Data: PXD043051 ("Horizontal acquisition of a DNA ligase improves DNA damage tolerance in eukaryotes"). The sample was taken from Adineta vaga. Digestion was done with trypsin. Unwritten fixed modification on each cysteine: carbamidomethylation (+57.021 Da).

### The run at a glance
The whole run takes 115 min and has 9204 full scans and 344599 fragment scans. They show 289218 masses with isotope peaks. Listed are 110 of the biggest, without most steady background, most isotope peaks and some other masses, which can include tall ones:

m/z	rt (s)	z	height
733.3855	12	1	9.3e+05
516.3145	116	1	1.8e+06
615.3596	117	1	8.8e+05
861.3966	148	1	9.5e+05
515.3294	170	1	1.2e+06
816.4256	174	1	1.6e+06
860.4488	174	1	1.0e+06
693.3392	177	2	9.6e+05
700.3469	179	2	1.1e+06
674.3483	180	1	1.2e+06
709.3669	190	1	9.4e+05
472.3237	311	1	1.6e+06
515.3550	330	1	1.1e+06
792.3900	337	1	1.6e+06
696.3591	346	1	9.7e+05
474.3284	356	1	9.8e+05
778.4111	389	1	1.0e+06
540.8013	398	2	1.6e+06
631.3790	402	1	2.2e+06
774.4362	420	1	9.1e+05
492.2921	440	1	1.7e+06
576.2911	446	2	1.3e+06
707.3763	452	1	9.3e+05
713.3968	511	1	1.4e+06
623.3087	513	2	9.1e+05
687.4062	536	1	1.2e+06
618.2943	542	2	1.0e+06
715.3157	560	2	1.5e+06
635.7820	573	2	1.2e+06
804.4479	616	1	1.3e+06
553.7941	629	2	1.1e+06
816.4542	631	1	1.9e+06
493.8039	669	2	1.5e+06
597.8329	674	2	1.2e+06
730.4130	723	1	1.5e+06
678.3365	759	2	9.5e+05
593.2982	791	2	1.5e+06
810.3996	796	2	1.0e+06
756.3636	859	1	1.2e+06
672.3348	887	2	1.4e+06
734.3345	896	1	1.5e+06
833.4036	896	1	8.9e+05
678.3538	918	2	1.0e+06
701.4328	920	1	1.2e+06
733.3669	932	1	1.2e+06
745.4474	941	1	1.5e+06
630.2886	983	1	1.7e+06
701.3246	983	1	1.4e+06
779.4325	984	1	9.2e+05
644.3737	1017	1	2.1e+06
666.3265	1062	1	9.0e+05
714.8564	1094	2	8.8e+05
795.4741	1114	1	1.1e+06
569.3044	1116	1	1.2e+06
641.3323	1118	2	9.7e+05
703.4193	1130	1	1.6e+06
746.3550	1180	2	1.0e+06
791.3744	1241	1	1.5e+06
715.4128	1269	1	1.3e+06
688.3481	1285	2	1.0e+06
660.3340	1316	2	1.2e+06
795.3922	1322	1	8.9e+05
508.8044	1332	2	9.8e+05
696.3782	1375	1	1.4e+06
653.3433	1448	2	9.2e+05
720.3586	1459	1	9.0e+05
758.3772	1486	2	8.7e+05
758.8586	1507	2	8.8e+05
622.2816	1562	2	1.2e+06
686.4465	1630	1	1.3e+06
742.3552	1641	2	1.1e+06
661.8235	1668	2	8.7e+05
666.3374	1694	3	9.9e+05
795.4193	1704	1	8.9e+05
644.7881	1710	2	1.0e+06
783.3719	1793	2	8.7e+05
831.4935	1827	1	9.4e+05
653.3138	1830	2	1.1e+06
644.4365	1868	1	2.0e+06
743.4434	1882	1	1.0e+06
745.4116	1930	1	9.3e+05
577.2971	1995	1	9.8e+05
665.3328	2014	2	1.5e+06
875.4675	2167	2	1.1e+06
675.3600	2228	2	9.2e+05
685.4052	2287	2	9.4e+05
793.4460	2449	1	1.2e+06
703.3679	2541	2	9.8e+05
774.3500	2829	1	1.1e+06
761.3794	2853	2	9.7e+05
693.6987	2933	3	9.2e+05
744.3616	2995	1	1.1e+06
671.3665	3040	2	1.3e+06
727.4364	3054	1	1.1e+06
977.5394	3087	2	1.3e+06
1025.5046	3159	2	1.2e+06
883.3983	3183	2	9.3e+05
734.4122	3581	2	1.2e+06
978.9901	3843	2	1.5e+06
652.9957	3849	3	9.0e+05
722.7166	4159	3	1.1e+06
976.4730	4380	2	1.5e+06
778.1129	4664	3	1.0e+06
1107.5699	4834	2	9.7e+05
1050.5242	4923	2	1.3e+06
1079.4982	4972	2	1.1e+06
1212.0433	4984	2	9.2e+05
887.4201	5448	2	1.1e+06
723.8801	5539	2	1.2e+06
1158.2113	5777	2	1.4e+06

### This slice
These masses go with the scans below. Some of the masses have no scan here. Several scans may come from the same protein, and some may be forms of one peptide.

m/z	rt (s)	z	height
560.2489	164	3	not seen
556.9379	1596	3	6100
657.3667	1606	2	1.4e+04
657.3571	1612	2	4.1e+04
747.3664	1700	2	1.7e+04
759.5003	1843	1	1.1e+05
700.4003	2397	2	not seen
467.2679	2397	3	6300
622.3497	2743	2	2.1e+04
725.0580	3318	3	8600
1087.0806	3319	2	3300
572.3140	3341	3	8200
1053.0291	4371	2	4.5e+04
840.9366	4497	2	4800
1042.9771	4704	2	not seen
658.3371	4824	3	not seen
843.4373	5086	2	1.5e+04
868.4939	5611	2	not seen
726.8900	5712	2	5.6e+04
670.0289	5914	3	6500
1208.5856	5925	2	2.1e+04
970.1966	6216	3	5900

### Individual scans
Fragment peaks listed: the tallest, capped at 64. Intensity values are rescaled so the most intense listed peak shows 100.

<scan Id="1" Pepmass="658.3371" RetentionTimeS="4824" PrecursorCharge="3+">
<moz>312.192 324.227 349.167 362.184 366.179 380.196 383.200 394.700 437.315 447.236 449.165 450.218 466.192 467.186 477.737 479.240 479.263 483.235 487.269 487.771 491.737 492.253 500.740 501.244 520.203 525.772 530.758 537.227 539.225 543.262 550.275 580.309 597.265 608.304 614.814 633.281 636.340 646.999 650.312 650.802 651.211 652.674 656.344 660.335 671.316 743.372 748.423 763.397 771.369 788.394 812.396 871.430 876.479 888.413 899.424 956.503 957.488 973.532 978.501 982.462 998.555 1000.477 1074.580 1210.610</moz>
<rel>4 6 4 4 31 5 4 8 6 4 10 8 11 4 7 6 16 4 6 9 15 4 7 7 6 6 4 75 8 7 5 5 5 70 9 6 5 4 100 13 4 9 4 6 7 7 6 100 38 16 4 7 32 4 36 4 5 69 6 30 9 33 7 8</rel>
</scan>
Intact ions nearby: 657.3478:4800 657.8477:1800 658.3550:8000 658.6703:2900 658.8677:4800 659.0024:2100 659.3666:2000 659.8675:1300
Match: DLHIEYQTPLLIACMR (prob. 99%)
Source protein: Uncharacterized protein (XAT740_LOCUS8904, A0A814AU71, Adineta ricciae)
Peak labels:
466.19  y3
537.23  y4
650.31  y5
763.40  y6
876.48  y7
973.53  y8
487.27  y8^2
1074.58  y9
366.18  b3
479.26  b4
608.30  b5
771.37  b6
899.42  b7
450.22  b7^2
1000.48  b8
500.74  b8^2
1210.61  b10
449.17  y3-17
520.20  y4-17
633.28  y5-17
956.50  y8-17
982.46  b8-18
491.74  b8-18^2
580.31  a5
743.37  a6
871.43  a7
312.19  internal TPL
324.23  internal PLL
362.18  internal HIE-18
380.20  internal HIE
437.32  internal PLLI
501.24  b8^2 13C

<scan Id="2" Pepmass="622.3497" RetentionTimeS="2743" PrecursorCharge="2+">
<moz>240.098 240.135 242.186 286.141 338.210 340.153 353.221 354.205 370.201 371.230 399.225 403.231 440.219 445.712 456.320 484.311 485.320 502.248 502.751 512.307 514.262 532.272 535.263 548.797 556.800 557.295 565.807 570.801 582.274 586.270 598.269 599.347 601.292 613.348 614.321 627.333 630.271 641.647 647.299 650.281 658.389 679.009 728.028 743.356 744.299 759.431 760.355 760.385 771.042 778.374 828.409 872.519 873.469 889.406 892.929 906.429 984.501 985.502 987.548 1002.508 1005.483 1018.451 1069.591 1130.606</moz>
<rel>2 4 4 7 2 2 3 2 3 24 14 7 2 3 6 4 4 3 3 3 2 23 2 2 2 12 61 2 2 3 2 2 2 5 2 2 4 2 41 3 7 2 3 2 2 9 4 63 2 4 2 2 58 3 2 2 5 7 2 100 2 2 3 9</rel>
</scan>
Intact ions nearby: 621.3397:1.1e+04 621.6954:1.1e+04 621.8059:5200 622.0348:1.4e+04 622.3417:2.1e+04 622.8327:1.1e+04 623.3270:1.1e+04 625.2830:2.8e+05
Match: IKEILDELDR (prob. 99%)
Source protein: Uncharacterized protein (XAT740_LOCUS8904, A0A814AU71, Adineta ricciae)
Peak labels:
403.23  y3
532.27  y4
647.30  y5
760.39  y6
873.47  y7
1002.51  y8
1130.61  y9
565.81  y9^2
242.19  b2
371.23  b3
484.31  b4
1069.59  b9
514.26  y4-18
630.27  y5-17
743.36  y6-17
984.50  y8-18
556.80  y9-18^2
557.30  y9-17^2
353.22  b3-18
354.21  b3-17
456.32  a4
613.35  precursor-18^2

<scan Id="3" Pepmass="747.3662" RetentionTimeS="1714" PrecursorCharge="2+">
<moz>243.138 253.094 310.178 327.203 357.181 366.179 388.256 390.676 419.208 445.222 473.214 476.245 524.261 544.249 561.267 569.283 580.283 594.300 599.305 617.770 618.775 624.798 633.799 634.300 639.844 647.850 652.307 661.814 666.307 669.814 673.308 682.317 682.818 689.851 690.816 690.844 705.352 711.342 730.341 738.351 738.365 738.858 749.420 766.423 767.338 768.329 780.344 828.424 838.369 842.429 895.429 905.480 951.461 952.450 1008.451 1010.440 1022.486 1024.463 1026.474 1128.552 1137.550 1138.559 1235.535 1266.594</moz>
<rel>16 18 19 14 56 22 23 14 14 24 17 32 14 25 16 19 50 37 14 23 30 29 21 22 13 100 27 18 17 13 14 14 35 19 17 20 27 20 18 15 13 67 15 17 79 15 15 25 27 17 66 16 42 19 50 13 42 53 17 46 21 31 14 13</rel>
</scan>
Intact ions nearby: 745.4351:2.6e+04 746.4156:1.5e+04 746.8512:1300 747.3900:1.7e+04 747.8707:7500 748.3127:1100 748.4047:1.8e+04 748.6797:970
Match: DHIHYNYYQLK (prob. 98%)
Source protein: SURP motif domain-containing protein (EDS130_LOCUS27500, A0A815H0U3, Adineta ricciae)
Peak labels:
388.26  y3
828.42  y6
1128.55  y8
689.85  y10^2
253.09  b2
366.18  b3
666.31  b5
780.34  b6
390.68  b6^2
617.77  b9^2
738.86  precursor-17^2

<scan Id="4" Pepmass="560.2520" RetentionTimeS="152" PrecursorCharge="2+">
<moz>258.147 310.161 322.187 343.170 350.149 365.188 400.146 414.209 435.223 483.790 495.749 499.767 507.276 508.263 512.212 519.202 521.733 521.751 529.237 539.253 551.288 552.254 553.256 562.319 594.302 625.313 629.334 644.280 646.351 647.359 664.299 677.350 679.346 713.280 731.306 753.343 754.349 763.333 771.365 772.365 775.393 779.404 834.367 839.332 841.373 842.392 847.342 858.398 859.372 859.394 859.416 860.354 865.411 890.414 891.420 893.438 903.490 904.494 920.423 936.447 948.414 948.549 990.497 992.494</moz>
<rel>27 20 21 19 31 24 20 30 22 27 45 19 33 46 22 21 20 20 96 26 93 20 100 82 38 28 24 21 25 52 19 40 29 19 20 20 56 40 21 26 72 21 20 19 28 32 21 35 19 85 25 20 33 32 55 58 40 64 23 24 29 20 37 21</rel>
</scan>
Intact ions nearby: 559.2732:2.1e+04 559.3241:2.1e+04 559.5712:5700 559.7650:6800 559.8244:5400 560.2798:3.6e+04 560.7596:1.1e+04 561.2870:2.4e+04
Match: none found

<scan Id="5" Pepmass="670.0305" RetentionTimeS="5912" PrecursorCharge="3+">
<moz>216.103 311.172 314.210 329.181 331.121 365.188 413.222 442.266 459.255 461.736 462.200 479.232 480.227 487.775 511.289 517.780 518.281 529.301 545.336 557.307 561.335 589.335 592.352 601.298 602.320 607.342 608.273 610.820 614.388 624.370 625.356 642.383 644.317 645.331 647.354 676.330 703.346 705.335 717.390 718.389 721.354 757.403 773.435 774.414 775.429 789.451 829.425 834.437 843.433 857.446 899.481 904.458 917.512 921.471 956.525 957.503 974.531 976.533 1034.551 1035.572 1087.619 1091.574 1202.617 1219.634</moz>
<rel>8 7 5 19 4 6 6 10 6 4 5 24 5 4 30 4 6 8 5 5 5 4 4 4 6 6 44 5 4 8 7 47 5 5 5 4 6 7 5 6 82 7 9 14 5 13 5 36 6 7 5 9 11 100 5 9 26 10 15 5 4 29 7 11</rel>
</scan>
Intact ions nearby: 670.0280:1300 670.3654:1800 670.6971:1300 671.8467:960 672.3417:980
Match: LLETM(+15.99)GLSILSSTQSQRK (prob. 60%)
Source protein: Ubiquitin carboxyl-terminal hydrolase 36 (JYZ213_LOCUS11919, A0A814BDT9, Adineta steineri), if the peptide is right
Peak labels:
834.44  y7
921.47  y8
1034.55  y9
517.78  y9^2
774.41  b7
974.53  b9
1087.62  b10
904.46  y8-17
843.43  b8-18
956.53  b9-18

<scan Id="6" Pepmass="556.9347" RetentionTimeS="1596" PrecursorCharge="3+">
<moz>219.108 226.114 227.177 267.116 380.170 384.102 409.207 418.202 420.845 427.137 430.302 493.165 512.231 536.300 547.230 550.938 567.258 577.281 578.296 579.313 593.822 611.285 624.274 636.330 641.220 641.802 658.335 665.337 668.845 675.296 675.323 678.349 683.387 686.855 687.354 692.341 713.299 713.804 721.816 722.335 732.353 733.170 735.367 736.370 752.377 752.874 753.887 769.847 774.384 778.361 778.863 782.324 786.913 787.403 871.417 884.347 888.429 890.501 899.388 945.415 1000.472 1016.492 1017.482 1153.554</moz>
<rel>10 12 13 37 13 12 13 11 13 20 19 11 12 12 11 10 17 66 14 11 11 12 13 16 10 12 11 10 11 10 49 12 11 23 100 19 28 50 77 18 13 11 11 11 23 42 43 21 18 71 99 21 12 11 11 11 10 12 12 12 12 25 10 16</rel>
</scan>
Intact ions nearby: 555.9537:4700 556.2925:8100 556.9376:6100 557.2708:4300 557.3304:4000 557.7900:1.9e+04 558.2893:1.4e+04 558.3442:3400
Match: ILCEHGANVD(-18.01)QQFR (prob. 90%)
Source protein: Uncharacterized protein (XAT740_LOCUS8904, A0A814AU71, Adineta ricciae)
Peak labels:
675.32  y5
774.38  y6
888.43  y7
1016.49  y9
1153.55  y10
577.28  y10^2
641.80  y11^2
721.82  y12^2
778.36  y13^2
227.18  b2
871.42  y7-17
713.30  y12-17^2
769.85  y13-17^2
550.94  precursor-18^3
380.17  internal HGAN
778.86  y13^2 13C

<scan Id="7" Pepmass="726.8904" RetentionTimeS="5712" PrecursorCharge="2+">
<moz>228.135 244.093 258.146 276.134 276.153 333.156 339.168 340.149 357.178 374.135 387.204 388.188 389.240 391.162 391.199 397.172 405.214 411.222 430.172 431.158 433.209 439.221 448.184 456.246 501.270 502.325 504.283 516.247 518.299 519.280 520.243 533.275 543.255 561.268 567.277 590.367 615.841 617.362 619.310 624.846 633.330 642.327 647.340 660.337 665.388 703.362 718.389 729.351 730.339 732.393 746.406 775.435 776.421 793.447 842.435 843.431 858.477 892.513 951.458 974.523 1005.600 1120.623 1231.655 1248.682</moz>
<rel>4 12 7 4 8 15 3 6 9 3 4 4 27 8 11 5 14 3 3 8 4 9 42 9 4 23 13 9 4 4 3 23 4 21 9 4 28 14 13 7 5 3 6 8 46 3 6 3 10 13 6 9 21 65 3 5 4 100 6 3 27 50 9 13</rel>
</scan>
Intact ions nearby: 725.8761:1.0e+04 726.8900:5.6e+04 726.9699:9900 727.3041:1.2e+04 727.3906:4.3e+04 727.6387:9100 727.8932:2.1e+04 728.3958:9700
Match: GFQDIVQYLLEK (prob. 50%) or GFQDIVQYLIEK (prob. 50%)
Source protein: Uncharacterized protein (XAT740_LOCUS8904, A0A814AU71, Adineta ricciae)
Peak labels for the first candidate:
276.15  y2
389.24  y3
502.33  y4
665.39  y5
793.45  y6
892.51  y7
1005.60  y8
1120.62  y9
1248.68  y10
624.85  y10^2
333.16  b3
448.18  b4
561.27  b5
660.34  b6
951.46  b8
258.15  y2-18
775.44  y6-18
776.42  y6-17
1231.66  y10-17
615.84  y10-18^2
430.17  b4-18
431.16  b4-17
543.26  b5-18
642.33  b6-18
533.28  a5
228.14  internal VQ
244.09  internal QD
276.13  internal FQ
357.18  internal QDI
391.16  internal FQD
391.20  internal VQY
405.21  internal QYL
456.25  internal QDIV
504.28  internal IVQY
518.30  internal QYLL
519.28  internal YLLE

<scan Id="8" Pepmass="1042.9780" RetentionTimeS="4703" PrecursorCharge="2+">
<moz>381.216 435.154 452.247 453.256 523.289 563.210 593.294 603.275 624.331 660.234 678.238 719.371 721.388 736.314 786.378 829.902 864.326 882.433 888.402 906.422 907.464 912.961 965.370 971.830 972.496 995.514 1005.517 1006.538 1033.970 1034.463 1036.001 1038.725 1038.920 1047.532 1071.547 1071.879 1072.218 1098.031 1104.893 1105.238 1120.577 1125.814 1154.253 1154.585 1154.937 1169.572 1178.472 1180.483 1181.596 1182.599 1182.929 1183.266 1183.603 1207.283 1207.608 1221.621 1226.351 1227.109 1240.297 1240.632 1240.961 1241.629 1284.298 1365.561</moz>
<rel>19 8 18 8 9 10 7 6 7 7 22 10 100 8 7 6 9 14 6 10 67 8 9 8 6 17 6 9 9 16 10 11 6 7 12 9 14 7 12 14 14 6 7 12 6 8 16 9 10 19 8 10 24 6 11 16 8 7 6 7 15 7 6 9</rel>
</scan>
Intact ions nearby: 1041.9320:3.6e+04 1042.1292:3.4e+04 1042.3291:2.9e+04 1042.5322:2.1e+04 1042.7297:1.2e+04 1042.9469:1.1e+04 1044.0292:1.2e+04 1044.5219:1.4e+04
Match: MSTDQDWTNVWPAATSFK (prob. 99%)
Source protein: Small ribosomal subunit protein mS35 mitochondrial conserved domain-containing protein (EDS130_LOCUS23687, A0A814U3H1, Adineta ricciae)
Peak labels:
381.22  y3
624.33  y6
721.39  y7
907.46  y8
1006.54  y9
1120.58  y10
1221.62  y11
435.15  b4
563.21  b5
678.24  b6
864.33  b7
965.37  b8
1178.47  b10
660.23  b6-18
1033.97  precursor-18^2
1034.46  precursor-17^2

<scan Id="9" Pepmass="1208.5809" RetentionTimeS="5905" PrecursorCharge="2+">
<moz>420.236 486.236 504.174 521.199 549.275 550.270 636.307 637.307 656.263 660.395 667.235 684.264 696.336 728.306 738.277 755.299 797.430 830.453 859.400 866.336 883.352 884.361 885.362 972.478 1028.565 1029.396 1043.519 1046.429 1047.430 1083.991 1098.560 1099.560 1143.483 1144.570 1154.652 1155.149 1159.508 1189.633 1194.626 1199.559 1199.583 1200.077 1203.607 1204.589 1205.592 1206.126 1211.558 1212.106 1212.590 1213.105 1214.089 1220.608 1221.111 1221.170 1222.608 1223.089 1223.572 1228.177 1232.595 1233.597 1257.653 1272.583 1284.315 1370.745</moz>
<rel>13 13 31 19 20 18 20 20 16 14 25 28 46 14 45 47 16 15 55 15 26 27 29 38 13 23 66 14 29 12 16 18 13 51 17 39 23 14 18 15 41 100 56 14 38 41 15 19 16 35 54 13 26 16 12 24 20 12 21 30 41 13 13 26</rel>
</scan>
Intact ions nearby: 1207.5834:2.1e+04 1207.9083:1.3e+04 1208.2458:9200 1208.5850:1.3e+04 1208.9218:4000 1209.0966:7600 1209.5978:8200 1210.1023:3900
Match: QNYDYAQYLLTALYFESWK (prob. 98%)
Source protein: Small ribosomal subunit protein mS35 mitochondrial conserved domain-containing protein (EDS130_LOCUS23687, A0A814U3H1, Adineta ricciae)
Peak labels:
696.34  y5
859.40  y6
972.48  y7
1043.52  y8
1144.57  y9
1257.65  y10
1370.75  y11
521.20  b4
684.26  b5
755.30  b6
883.35  b7
1046.43  b8
1159.51  b9
1272.58  b10
504.17  b4-17
667.24  b5-17
738.28  b6-17
866.34  b7-17
1029.40  b8-17
656.26  a5
1199.58  precursor-18^2
1200.08  precursor-17^2
884.36  b7 13C
885.36  b7 13C2

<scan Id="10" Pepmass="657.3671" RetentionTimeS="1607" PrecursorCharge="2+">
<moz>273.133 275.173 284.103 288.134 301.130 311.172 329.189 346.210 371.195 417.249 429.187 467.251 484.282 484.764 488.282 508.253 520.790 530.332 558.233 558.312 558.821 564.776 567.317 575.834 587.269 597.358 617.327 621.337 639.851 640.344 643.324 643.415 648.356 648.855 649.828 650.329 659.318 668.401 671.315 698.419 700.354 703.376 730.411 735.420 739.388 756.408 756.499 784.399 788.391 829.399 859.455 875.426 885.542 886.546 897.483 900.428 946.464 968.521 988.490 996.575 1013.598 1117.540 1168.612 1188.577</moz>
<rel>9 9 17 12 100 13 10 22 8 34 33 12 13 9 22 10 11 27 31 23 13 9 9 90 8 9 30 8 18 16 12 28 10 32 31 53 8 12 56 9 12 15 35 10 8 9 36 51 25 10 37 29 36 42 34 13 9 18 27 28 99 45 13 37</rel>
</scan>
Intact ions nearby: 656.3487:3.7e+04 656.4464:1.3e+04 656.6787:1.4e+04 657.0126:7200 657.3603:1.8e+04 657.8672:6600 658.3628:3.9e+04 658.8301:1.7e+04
Match: YHQEILLAAQK (prob. 99%)
Source protein: Uncharacterized protein (XAT740_LOCUS8904, A0A814AU71, Adineta ricciae)
Peak labels:
275.17  y2
346.21  y3
417.25  y4
530.33  y5
643.42  y6
756.50  y7
885.54  y8
1013.60  y9
575.83  y10^2
301.13  b2
429.19  b3
558.23  b4
671.32  b5
784.40  b6
897.48  b7
968.52  b8
484.76  b8^2
996.58  y9-17
567.32  y10-17^2
273.13  a2
643.32  a5
756.41  a6
648.36  precursor-18^2
648.86  precursor-17^2
371.20  internal QEI
508.25  internal HQEI

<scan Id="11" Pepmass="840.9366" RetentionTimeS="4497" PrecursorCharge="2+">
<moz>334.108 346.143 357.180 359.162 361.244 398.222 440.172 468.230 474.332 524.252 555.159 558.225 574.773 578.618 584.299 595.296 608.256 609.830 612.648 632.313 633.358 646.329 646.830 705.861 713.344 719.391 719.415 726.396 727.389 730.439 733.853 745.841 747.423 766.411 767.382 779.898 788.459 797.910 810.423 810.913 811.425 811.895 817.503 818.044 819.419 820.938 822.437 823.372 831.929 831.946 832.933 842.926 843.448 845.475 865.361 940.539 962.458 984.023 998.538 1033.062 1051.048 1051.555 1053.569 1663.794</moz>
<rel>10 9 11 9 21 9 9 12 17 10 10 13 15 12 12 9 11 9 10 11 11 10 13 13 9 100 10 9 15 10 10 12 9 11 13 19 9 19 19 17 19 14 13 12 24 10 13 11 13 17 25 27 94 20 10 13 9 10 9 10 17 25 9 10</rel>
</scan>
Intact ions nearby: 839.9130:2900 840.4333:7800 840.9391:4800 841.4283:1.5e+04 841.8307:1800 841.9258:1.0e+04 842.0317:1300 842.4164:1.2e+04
Match: no reliable match

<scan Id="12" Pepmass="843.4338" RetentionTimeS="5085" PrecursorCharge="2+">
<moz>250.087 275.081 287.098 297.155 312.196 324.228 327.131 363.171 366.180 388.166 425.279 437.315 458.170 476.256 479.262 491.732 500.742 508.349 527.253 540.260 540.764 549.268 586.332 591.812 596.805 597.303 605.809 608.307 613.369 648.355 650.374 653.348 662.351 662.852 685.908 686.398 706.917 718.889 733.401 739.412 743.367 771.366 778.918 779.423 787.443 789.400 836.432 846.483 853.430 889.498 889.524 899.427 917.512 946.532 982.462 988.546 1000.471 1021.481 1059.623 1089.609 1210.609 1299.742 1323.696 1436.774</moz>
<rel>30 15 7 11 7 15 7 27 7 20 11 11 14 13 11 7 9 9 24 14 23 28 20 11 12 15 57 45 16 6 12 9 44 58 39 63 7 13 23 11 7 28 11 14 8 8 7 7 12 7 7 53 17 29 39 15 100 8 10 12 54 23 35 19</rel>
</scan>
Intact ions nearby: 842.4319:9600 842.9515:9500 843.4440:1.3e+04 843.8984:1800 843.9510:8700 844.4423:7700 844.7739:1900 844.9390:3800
Relative to scan 1, this peptide measures about 287.14 Da lighter. The peaks in common include that scan's b3, b4, b5, b6, b7, b8, b8^2 and b10. Moved by the same mass: that scan's y4 to 250.09 (y2 here), y5 to 363.17 (y3 here), y6 to 476.26 (y4 here), y8 to 686.40 (y6 here), y9 to 787.44 (y7 here).
Match: DLHIEYQTPLLIAC (prob. 99%)
Source protein: Uncharacterized protein (XAT740_LOCUS8904, A0A814AU71, Adineta ricciae)
Peak labels:
250.09  y2
363.17  y3
476.26  y4
686.40  y6
787.44  y7
366.18  b3
479.26  b4
608.31  b5
771.37  b6
899.43  b7
1000.47  b8
500.74  b8^2
549.27  b9^2
1210.61  b10
605.81  b10^2
1323.70  b11
662.35  b11^2
1436.77  b12
718.89  b12^2
982.46  b8-18
491.73  b8-18^2
540.26  b9-18^2
540.76  b9-17^2
596.81  b10-18^2
597.30  b10-17^2
653.35  b11-18^2
324.23  internal PLL
425.28  internal TPLL
437.32  internal PLLI
508.35  internal PLLIA
662.85  b11^2 13C

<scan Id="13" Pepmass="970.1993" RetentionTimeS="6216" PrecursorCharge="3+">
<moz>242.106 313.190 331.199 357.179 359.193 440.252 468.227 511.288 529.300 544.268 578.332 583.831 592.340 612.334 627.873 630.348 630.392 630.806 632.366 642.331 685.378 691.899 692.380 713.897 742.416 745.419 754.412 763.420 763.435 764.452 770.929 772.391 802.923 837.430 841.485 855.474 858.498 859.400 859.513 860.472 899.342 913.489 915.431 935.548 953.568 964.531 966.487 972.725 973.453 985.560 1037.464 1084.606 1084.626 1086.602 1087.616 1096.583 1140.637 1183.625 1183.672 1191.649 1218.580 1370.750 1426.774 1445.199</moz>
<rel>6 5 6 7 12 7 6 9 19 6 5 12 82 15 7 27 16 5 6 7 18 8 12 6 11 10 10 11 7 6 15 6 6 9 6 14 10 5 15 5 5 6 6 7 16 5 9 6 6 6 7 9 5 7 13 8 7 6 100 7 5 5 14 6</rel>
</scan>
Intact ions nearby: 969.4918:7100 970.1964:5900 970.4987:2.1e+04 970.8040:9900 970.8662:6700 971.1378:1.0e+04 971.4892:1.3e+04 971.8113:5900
Match: unidentified

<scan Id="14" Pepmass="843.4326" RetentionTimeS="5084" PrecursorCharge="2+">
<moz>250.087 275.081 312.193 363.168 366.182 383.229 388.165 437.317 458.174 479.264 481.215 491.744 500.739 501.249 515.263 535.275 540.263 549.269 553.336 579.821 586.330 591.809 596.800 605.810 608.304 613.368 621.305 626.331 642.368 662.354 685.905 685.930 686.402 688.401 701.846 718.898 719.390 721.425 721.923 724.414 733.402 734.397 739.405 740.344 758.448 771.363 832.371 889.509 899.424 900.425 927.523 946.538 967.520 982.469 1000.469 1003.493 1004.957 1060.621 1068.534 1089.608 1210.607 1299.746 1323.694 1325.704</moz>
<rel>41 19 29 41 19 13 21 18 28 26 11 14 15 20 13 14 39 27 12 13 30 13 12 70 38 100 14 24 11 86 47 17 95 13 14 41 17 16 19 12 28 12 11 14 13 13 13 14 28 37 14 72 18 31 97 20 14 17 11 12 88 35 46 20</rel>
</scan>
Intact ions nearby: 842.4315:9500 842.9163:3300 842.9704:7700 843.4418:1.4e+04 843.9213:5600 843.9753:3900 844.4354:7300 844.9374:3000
The same precursor as scan 12 and at about the same time. Recurring here: scan 12's b10, b10^2, b11, b11^2, b12^2, y2, y3 and y6.
Match: DLHIEYQTPLLIAC (prob. 99%)
Source protein: Uncharacterized protein (XAT740_LOCUS8904, A0A814AU71, Adineta ricciae)
Peak labels:
250.09  y2
363.17  y3
686.40  y6
366.18  b3
479.26  b4
608.30  b5
771.36  b6
899.42  b7
1000.47  b8
500.74  b8^2
549.27  b9^2
1210.61  b10
605.81  b10^2
1323.69  b11
662.35  b11^2
718.90  b12^2
982.47  b8-18
491.74  b8-18^2
540.26  b9-18^2
596.80  b10-18^2
312.19  internal TPL

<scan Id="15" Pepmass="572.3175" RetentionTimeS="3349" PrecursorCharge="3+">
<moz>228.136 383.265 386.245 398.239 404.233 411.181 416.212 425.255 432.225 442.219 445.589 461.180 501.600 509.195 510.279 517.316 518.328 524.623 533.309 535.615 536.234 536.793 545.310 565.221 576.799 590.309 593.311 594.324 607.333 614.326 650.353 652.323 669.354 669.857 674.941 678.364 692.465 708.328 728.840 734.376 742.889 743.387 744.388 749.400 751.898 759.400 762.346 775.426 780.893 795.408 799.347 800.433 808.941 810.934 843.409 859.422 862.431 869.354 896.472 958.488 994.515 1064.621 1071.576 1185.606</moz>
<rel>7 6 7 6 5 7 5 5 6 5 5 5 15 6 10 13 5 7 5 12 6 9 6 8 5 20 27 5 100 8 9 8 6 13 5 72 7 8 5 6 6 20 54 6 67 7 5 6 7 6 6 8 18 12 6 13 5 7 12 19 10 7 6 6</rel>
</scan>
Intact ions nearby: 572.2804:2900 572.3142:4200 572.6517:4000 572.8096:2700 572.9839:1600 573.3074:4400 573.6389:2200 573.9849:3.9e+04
Match: unidentified

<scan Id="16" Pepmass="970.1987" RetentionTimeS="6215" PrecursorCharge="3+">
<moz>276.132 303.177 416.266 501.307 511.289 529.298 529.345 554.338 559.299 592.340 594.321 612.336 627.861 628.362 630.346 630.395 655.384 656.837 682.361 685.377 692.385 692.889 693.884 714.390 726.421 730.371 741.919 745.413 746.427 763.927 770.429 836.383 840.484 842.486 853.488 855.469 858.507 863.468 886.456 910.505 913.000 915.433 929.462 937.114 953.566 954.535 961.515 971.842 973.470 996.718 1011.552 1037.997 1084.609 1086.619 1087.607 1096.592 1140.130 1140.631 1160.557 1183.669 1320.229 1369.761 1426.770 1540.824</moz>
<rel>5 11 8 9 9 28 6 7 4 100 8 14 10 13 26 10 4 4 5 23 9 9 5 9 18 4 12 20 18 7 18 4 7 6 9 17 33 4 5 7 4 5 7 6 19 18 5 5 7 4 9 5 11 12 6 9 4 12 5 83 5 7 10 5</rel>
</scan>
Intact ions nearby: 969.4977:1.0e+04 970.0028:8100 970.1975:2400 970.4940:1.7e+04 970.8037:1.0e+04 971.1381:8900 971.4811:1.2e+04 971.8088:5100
Match: no reliable match

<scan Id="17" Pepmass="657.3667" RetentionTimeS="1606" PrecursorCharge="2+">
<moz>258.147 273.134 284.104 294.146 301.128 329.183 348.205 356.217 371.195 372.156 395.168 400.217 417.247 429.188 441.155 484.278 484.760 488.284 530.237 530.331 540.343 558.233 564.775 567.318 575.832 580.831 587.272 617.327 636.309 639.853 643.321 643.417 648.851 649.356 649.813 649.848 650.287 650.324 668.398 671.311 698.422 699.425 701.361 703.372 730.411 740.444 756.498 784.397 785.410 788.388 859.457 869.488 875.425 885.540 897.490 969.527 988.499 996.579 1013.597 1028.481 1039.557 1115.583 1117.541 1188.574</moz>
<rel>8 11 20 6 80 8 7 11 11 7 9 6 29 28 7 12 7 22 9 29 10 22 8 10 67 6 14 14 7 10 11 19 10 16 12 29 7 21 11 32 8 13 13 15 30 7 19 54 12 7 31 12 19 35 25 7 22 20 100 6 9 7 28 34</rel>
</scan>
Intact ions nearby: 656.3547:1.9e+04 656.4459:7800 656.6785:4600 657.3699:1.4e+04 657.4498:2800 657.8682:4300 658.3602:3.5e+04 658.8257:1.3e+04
Same precursor as scan 10 and at about the same time. Shared peaks include that scan's b8^2, y4, y5, y6, y7, y8, y9 and y10^2.
Match: YHQEILLAAQK (prob. 99%)
Source protein: Uncharacterized protein (XAT740_LOCUS8904, A0A814AU71, Adineta ricciae)
Peak labels:
417.25  y4
530.33  y5
643.42  y6
756.50  y7
885.54  y8
1013.60  y9
575.83  y10^2
301.13  b2
429.19  b3
558.23  b4
671.31  b5
784.40  b6
897.49  b7
484.76  b8^2
1039.56  b9
258.15  y2-17
329.18  y3-17
400.22  y4-17
996.58  y9-17
567.32  y10-17^2
273.13  a2
530.24  a4
643.32  a5
869.49  a7
648.85  precursor-17^2
356.22  internal EIL
371.20  internal QEI
395.17  internal HQE
484.28  internal QEIL
649.36  precursor-17^2 13C

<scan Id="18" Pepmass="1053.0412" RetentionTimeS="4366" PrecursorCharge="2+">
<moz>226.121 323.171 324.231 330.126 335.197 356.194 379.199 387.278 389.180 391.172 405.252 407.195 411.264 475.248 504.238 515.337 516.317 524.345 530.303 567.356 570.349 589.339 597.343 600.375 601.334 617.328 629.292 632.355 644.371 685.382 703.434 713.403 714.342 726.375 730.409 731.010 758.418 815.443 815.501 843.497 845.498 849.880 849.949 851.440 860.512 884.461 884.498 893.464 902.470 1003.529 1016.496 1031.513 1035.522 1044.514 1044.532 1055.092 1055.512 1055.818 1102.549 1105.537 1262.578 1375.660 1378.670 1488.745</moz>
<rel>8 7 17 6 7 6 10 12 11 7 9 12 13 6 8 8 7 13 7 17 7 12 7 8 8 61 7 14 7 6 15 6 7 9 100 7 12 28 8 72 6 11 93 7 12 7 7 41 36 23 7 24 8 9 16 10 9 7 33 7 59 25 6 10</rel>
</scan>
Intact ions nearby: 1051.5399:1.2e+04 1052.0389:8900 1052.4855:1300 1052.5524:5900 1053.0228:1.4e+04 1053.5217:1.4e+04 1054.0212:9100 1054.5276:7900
Match: YGVSPLLLCAESGNQELVR (prob. 99%)
Source protein: Uncharacterized protein (XAT740_LOCUS8904, A0A814AU71, Adineta ricciae)
Peak labels:
387.28  y3
516.32  y4
644.37  y5
758.42  y6
815.44  y7
902.47  y8
1031.51  y9
1102.55  y10
1262.58  y11
1375.66  y12
1488.75  y13
849.95  y15^2
893.46  y16^2
407.20  b4
504.24  b5
617.33  b6
730.41  b7
843.50  b8
1003.53  b9
884.46  y8-18
389.18  b4-18
379.20  a4
815.50  a8
1044.53  precursor-17^2
597.34  internal PLLLC

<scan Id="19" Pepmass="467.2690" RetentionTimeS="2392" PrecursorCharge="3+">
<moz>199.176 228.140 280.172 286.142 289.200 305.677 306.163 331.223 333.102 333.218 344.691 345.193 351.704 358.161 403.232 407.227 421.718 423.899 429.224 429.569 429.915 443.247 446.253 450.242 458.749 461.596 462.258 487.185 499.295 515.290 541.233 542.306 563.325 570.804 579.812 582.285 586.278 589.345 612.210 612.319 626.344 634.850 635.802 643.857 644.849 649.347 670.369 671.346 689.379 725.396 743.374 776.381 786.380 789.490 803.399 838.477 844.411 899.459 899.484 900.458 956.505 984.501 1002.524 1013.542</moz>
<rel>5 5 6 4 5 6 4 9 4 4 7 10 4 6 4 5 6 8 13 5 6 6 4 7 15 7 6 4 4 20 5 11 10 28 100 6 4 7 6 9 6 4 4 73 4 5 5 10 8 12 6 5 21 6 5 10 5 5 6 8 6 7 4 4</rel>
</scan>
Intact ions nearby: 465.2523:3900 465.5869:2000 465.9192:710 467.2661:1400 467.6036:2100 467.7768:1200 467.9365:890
Match: IKEILDELDRR (prob. 99%)
Source protein: Uncharacterized protein (XAT740_LOCUS8904, A0A814AU71, Adineta ricciae)
Peak labels:
331.22  y2
446.25  y3
280.17  y4^2
344.69  y5^2
803.40  y6
458.75  y7^2
515.29  y8^2
579.81  y9^2
643.86  y10^2
429.22  y3-17
542.31  y4-17
670.37  y5-18
671.35  y5-17
786.38  y6-17
899.46  y7-17
570.80  y9-18^2
634.85  y10-18^2
461.60  precursor-17^3
358.16  internal LDE

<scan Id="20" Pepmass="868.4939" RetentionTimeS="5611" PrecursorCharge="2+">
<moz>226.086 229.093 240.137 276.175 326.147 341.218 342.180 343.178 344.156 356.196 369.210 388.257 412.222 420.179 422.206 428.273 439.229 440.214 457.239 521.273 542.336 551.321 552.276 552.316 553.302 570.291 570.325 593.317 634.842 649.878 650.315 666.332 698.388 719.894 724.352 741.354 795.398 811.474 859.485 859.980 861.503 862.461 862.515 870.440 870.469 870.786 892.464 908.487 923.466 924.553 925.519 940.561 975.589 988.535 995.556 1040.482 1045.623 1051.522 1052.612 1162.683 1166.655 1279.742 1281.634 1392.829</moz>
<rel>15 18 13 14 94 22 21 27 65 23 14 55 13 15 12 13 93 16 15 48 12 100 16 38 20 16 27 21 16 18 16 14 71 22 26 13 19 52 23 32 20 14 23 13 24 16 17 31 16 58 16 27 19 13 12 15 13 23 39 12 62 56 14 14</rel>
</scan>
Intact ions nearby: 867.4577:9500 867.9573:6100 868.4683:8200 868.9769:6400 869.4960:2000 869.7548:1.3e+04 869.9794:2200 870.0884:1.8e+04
Match: not identified

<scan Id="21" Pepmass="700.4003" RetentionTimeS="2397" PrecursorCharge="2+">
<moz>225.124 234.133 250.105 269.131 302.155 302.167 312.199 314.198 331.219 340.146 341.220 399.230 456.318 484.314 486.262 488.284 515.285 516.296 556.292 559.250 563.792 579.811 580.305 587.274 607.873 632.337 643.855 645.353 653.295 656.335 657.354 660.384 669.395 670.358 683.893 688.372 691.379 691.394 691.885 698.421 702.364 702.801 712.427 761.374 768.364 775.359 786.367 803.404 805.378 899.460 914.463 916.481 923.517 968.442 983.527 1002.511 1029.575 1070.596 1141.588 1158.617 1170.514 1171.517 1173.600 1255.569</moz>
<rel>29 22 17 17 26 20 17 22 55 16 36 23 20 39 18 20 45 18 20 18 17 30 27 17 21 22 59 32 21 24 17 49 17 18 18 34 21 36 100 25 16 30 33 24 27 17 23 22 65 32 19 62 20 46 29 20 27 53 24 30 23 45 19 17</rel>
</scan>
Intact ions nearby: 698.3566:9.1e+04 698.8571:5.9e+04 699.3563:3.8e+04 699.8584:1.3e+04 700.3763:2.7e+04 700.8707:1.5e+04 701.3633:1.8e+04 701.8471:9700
Same neutral mass as scan 19, at another charge and at about the same time. Recurring here: scan 19's y2, y6, y8^2, y9^2 and y10^2.
Match: IKEILDELDRR (prob. 99%)
Source protein: Uncharacterized protein (XAT740_LOCUS8904, A0A814AU71, Adineta ricciae)
Peak labels:
331.22  y2
688.37  y5
803.40  y6
916.48  y7
1029.58  y8
515.29  y8^2
1158.62  y9
579.81  y9^2
643.86  y10^2
484.31  b4
712.43  b6
314.20  y2-17
670.36  y5-18
786.37  y6-17
899.46  y7-17
1141.59  y9-17
456.32  a4
691.39  precursor-18^2
691.89  precursor-17^2

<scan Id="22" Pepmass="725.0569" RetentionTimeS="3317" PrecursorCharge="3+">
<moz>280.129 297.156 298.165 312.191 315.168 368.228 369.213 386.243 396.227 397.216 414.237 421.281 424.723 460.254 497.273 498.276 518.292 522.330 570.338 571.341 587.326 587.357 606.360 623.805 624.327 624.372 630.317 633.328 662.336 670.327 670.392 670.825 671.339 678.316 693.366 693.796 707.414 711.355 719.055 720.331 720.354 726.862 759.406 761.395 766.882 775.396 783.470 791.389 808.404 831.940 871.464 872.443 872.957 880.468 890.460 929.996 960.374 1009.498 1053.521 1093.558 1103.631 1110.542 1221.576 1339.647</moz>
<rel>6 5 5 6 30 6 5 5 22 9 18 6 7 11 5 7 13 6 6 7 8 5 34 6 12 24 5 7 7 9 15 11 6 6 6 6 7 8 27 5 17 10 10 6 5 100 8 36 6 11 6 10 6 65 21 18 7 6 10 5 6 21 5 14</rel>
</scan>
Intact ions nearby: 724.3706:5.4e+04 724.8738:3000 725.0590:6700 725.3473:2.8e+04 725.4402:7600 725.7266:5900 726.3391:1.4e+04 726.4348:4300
Match: QSVVPLPITQGYVASDKENK (prob. 99%)
Source protein: a variant or close relative of Small ribosomal subunit protein mS35 mitochondrial conserved domain-containing protein (EDS130_LOCUS23687, A0A814U3H1, Adineta ricciae)
Peak labels:
518.29  y4
633.33  y5
720.35  y6
791.39  y7
890.46  y8
1053.52  y9
1110.54  y10
1339.65  y12
670.33  y12^2
726.86  y13^2
775.40  y14^2
831.94  y15^2
880.47  y16^2
930.00  y17^2
315.17  b3
414.24  b4
624.37  b6
872.44  y8-18
1221.58  y11-17
766.88  y14-17^2
871.46  y16-18^2
297.16  b3-18
396.23  b4-18
606.36  b6-18
719.06  precursor-18^3
312.19  internal PIT
421.28  internal PLPI
497.27  internal PITQG
522.33  internal PLPIT
670.83  y12^2 13C

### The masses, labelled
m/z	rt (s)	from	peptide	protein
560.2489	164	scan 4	unknown	-
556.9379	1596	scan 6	ILCEHGANVD(-18.01)QQFR	Uncharacterized protein (A0A814AU71)
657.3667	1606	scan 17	YHQEILLAAQK	Uncharacterized protein (A0A814AU71)
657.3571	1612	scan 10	YHQEILLAAQK	Uncharacterized protein (A0A814AU71)
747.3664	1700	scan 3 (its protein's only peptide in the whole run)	DHIHYNYYQLK	SURP motif domain-containing protein (A0A815H0U3) (rests on one peptide)
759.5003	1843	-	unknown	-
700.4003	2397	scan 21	IKEILDELDRR	Uncharacterized protein (A0A814AU71)
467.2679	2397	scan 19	IKEILDELDRR	Uncharacterized protein (A0A814AU71)
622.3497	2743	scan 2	IKEILDELDR	Uncharacterized protein (A0A814AU71)
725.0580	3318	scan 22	QSVVPLPITQGYVASDKENK	a variant or close relative of Small ribosomal subunit protein mS35 mitochondrial conserved domain-containing protein (A0A814U3H1)
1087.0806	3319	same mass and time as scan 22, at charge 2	QSVVPLPITQGYVASDKENK	a variant or close relative of Small ribosomal subunit protein mS35 mitochondrial conserved domain-containing protein (A0A814U3H1)
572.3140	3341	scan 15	unknown	-
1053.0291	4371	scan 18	YGVSPLLLCAESGNQELVR	Uncharacterized protein (A0A814AU71)
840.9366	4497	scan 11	unknown	-
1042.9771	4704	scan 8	MSTDQDWTNVWPAATSFK	Small ribosomal subunit protein mS35 mitochondrial conserved domain-containing protein (A0A814U3H1)
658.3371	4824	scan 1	DLHIEYQTPLLIACMR	Uncharacterized protein (A0A814AU71)
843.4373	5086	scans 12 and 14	DLHIEYQTPLLIAC	Uncharacterized protein (A0A814AU71)
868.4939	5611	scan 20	unknown	-
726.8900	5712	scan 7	GFQDIVQYLLEK (I or L uncertain)	Uncharacterized protein (A0A814AU71)
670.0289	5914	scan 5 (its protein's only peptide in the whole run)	LLETM(+15.99)GLSILSSTQSQRK (uncertain)	Ubiquitin carboxyl-terminal hydrolase 36 (A0A814BDT9), if the peptide is right (rests on one peptide)
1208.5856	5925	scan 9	QNYDYAQYLLTALYFESWK	Small ribosomal subunit protein mS35 mitochondrial conserved domain-containing protein (A0A814U3H1)
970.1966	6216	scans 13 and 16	unknown	-

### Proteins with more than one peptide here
- Scans 1, 2, 6, 7, 10, 12, 14, 17, 18, 19 and 21: 8 peptides of Uncharacterized protein (XAT740_LOCUS8904, A0A814AU71, Adineta ricciae). These scans cover residues 18-28, 34-44, 396-414, 509-524, 633-644 and 673-686 of its 953 residues.
- Scans 8, 9 and 22: 3 peptides of Small ribosomal subunit protein mS35 mitochondrial conserved domain-containing protein (EDS130_LOCUS23687, A0A814U3H1, Adineta ricciae) or of its close relatives.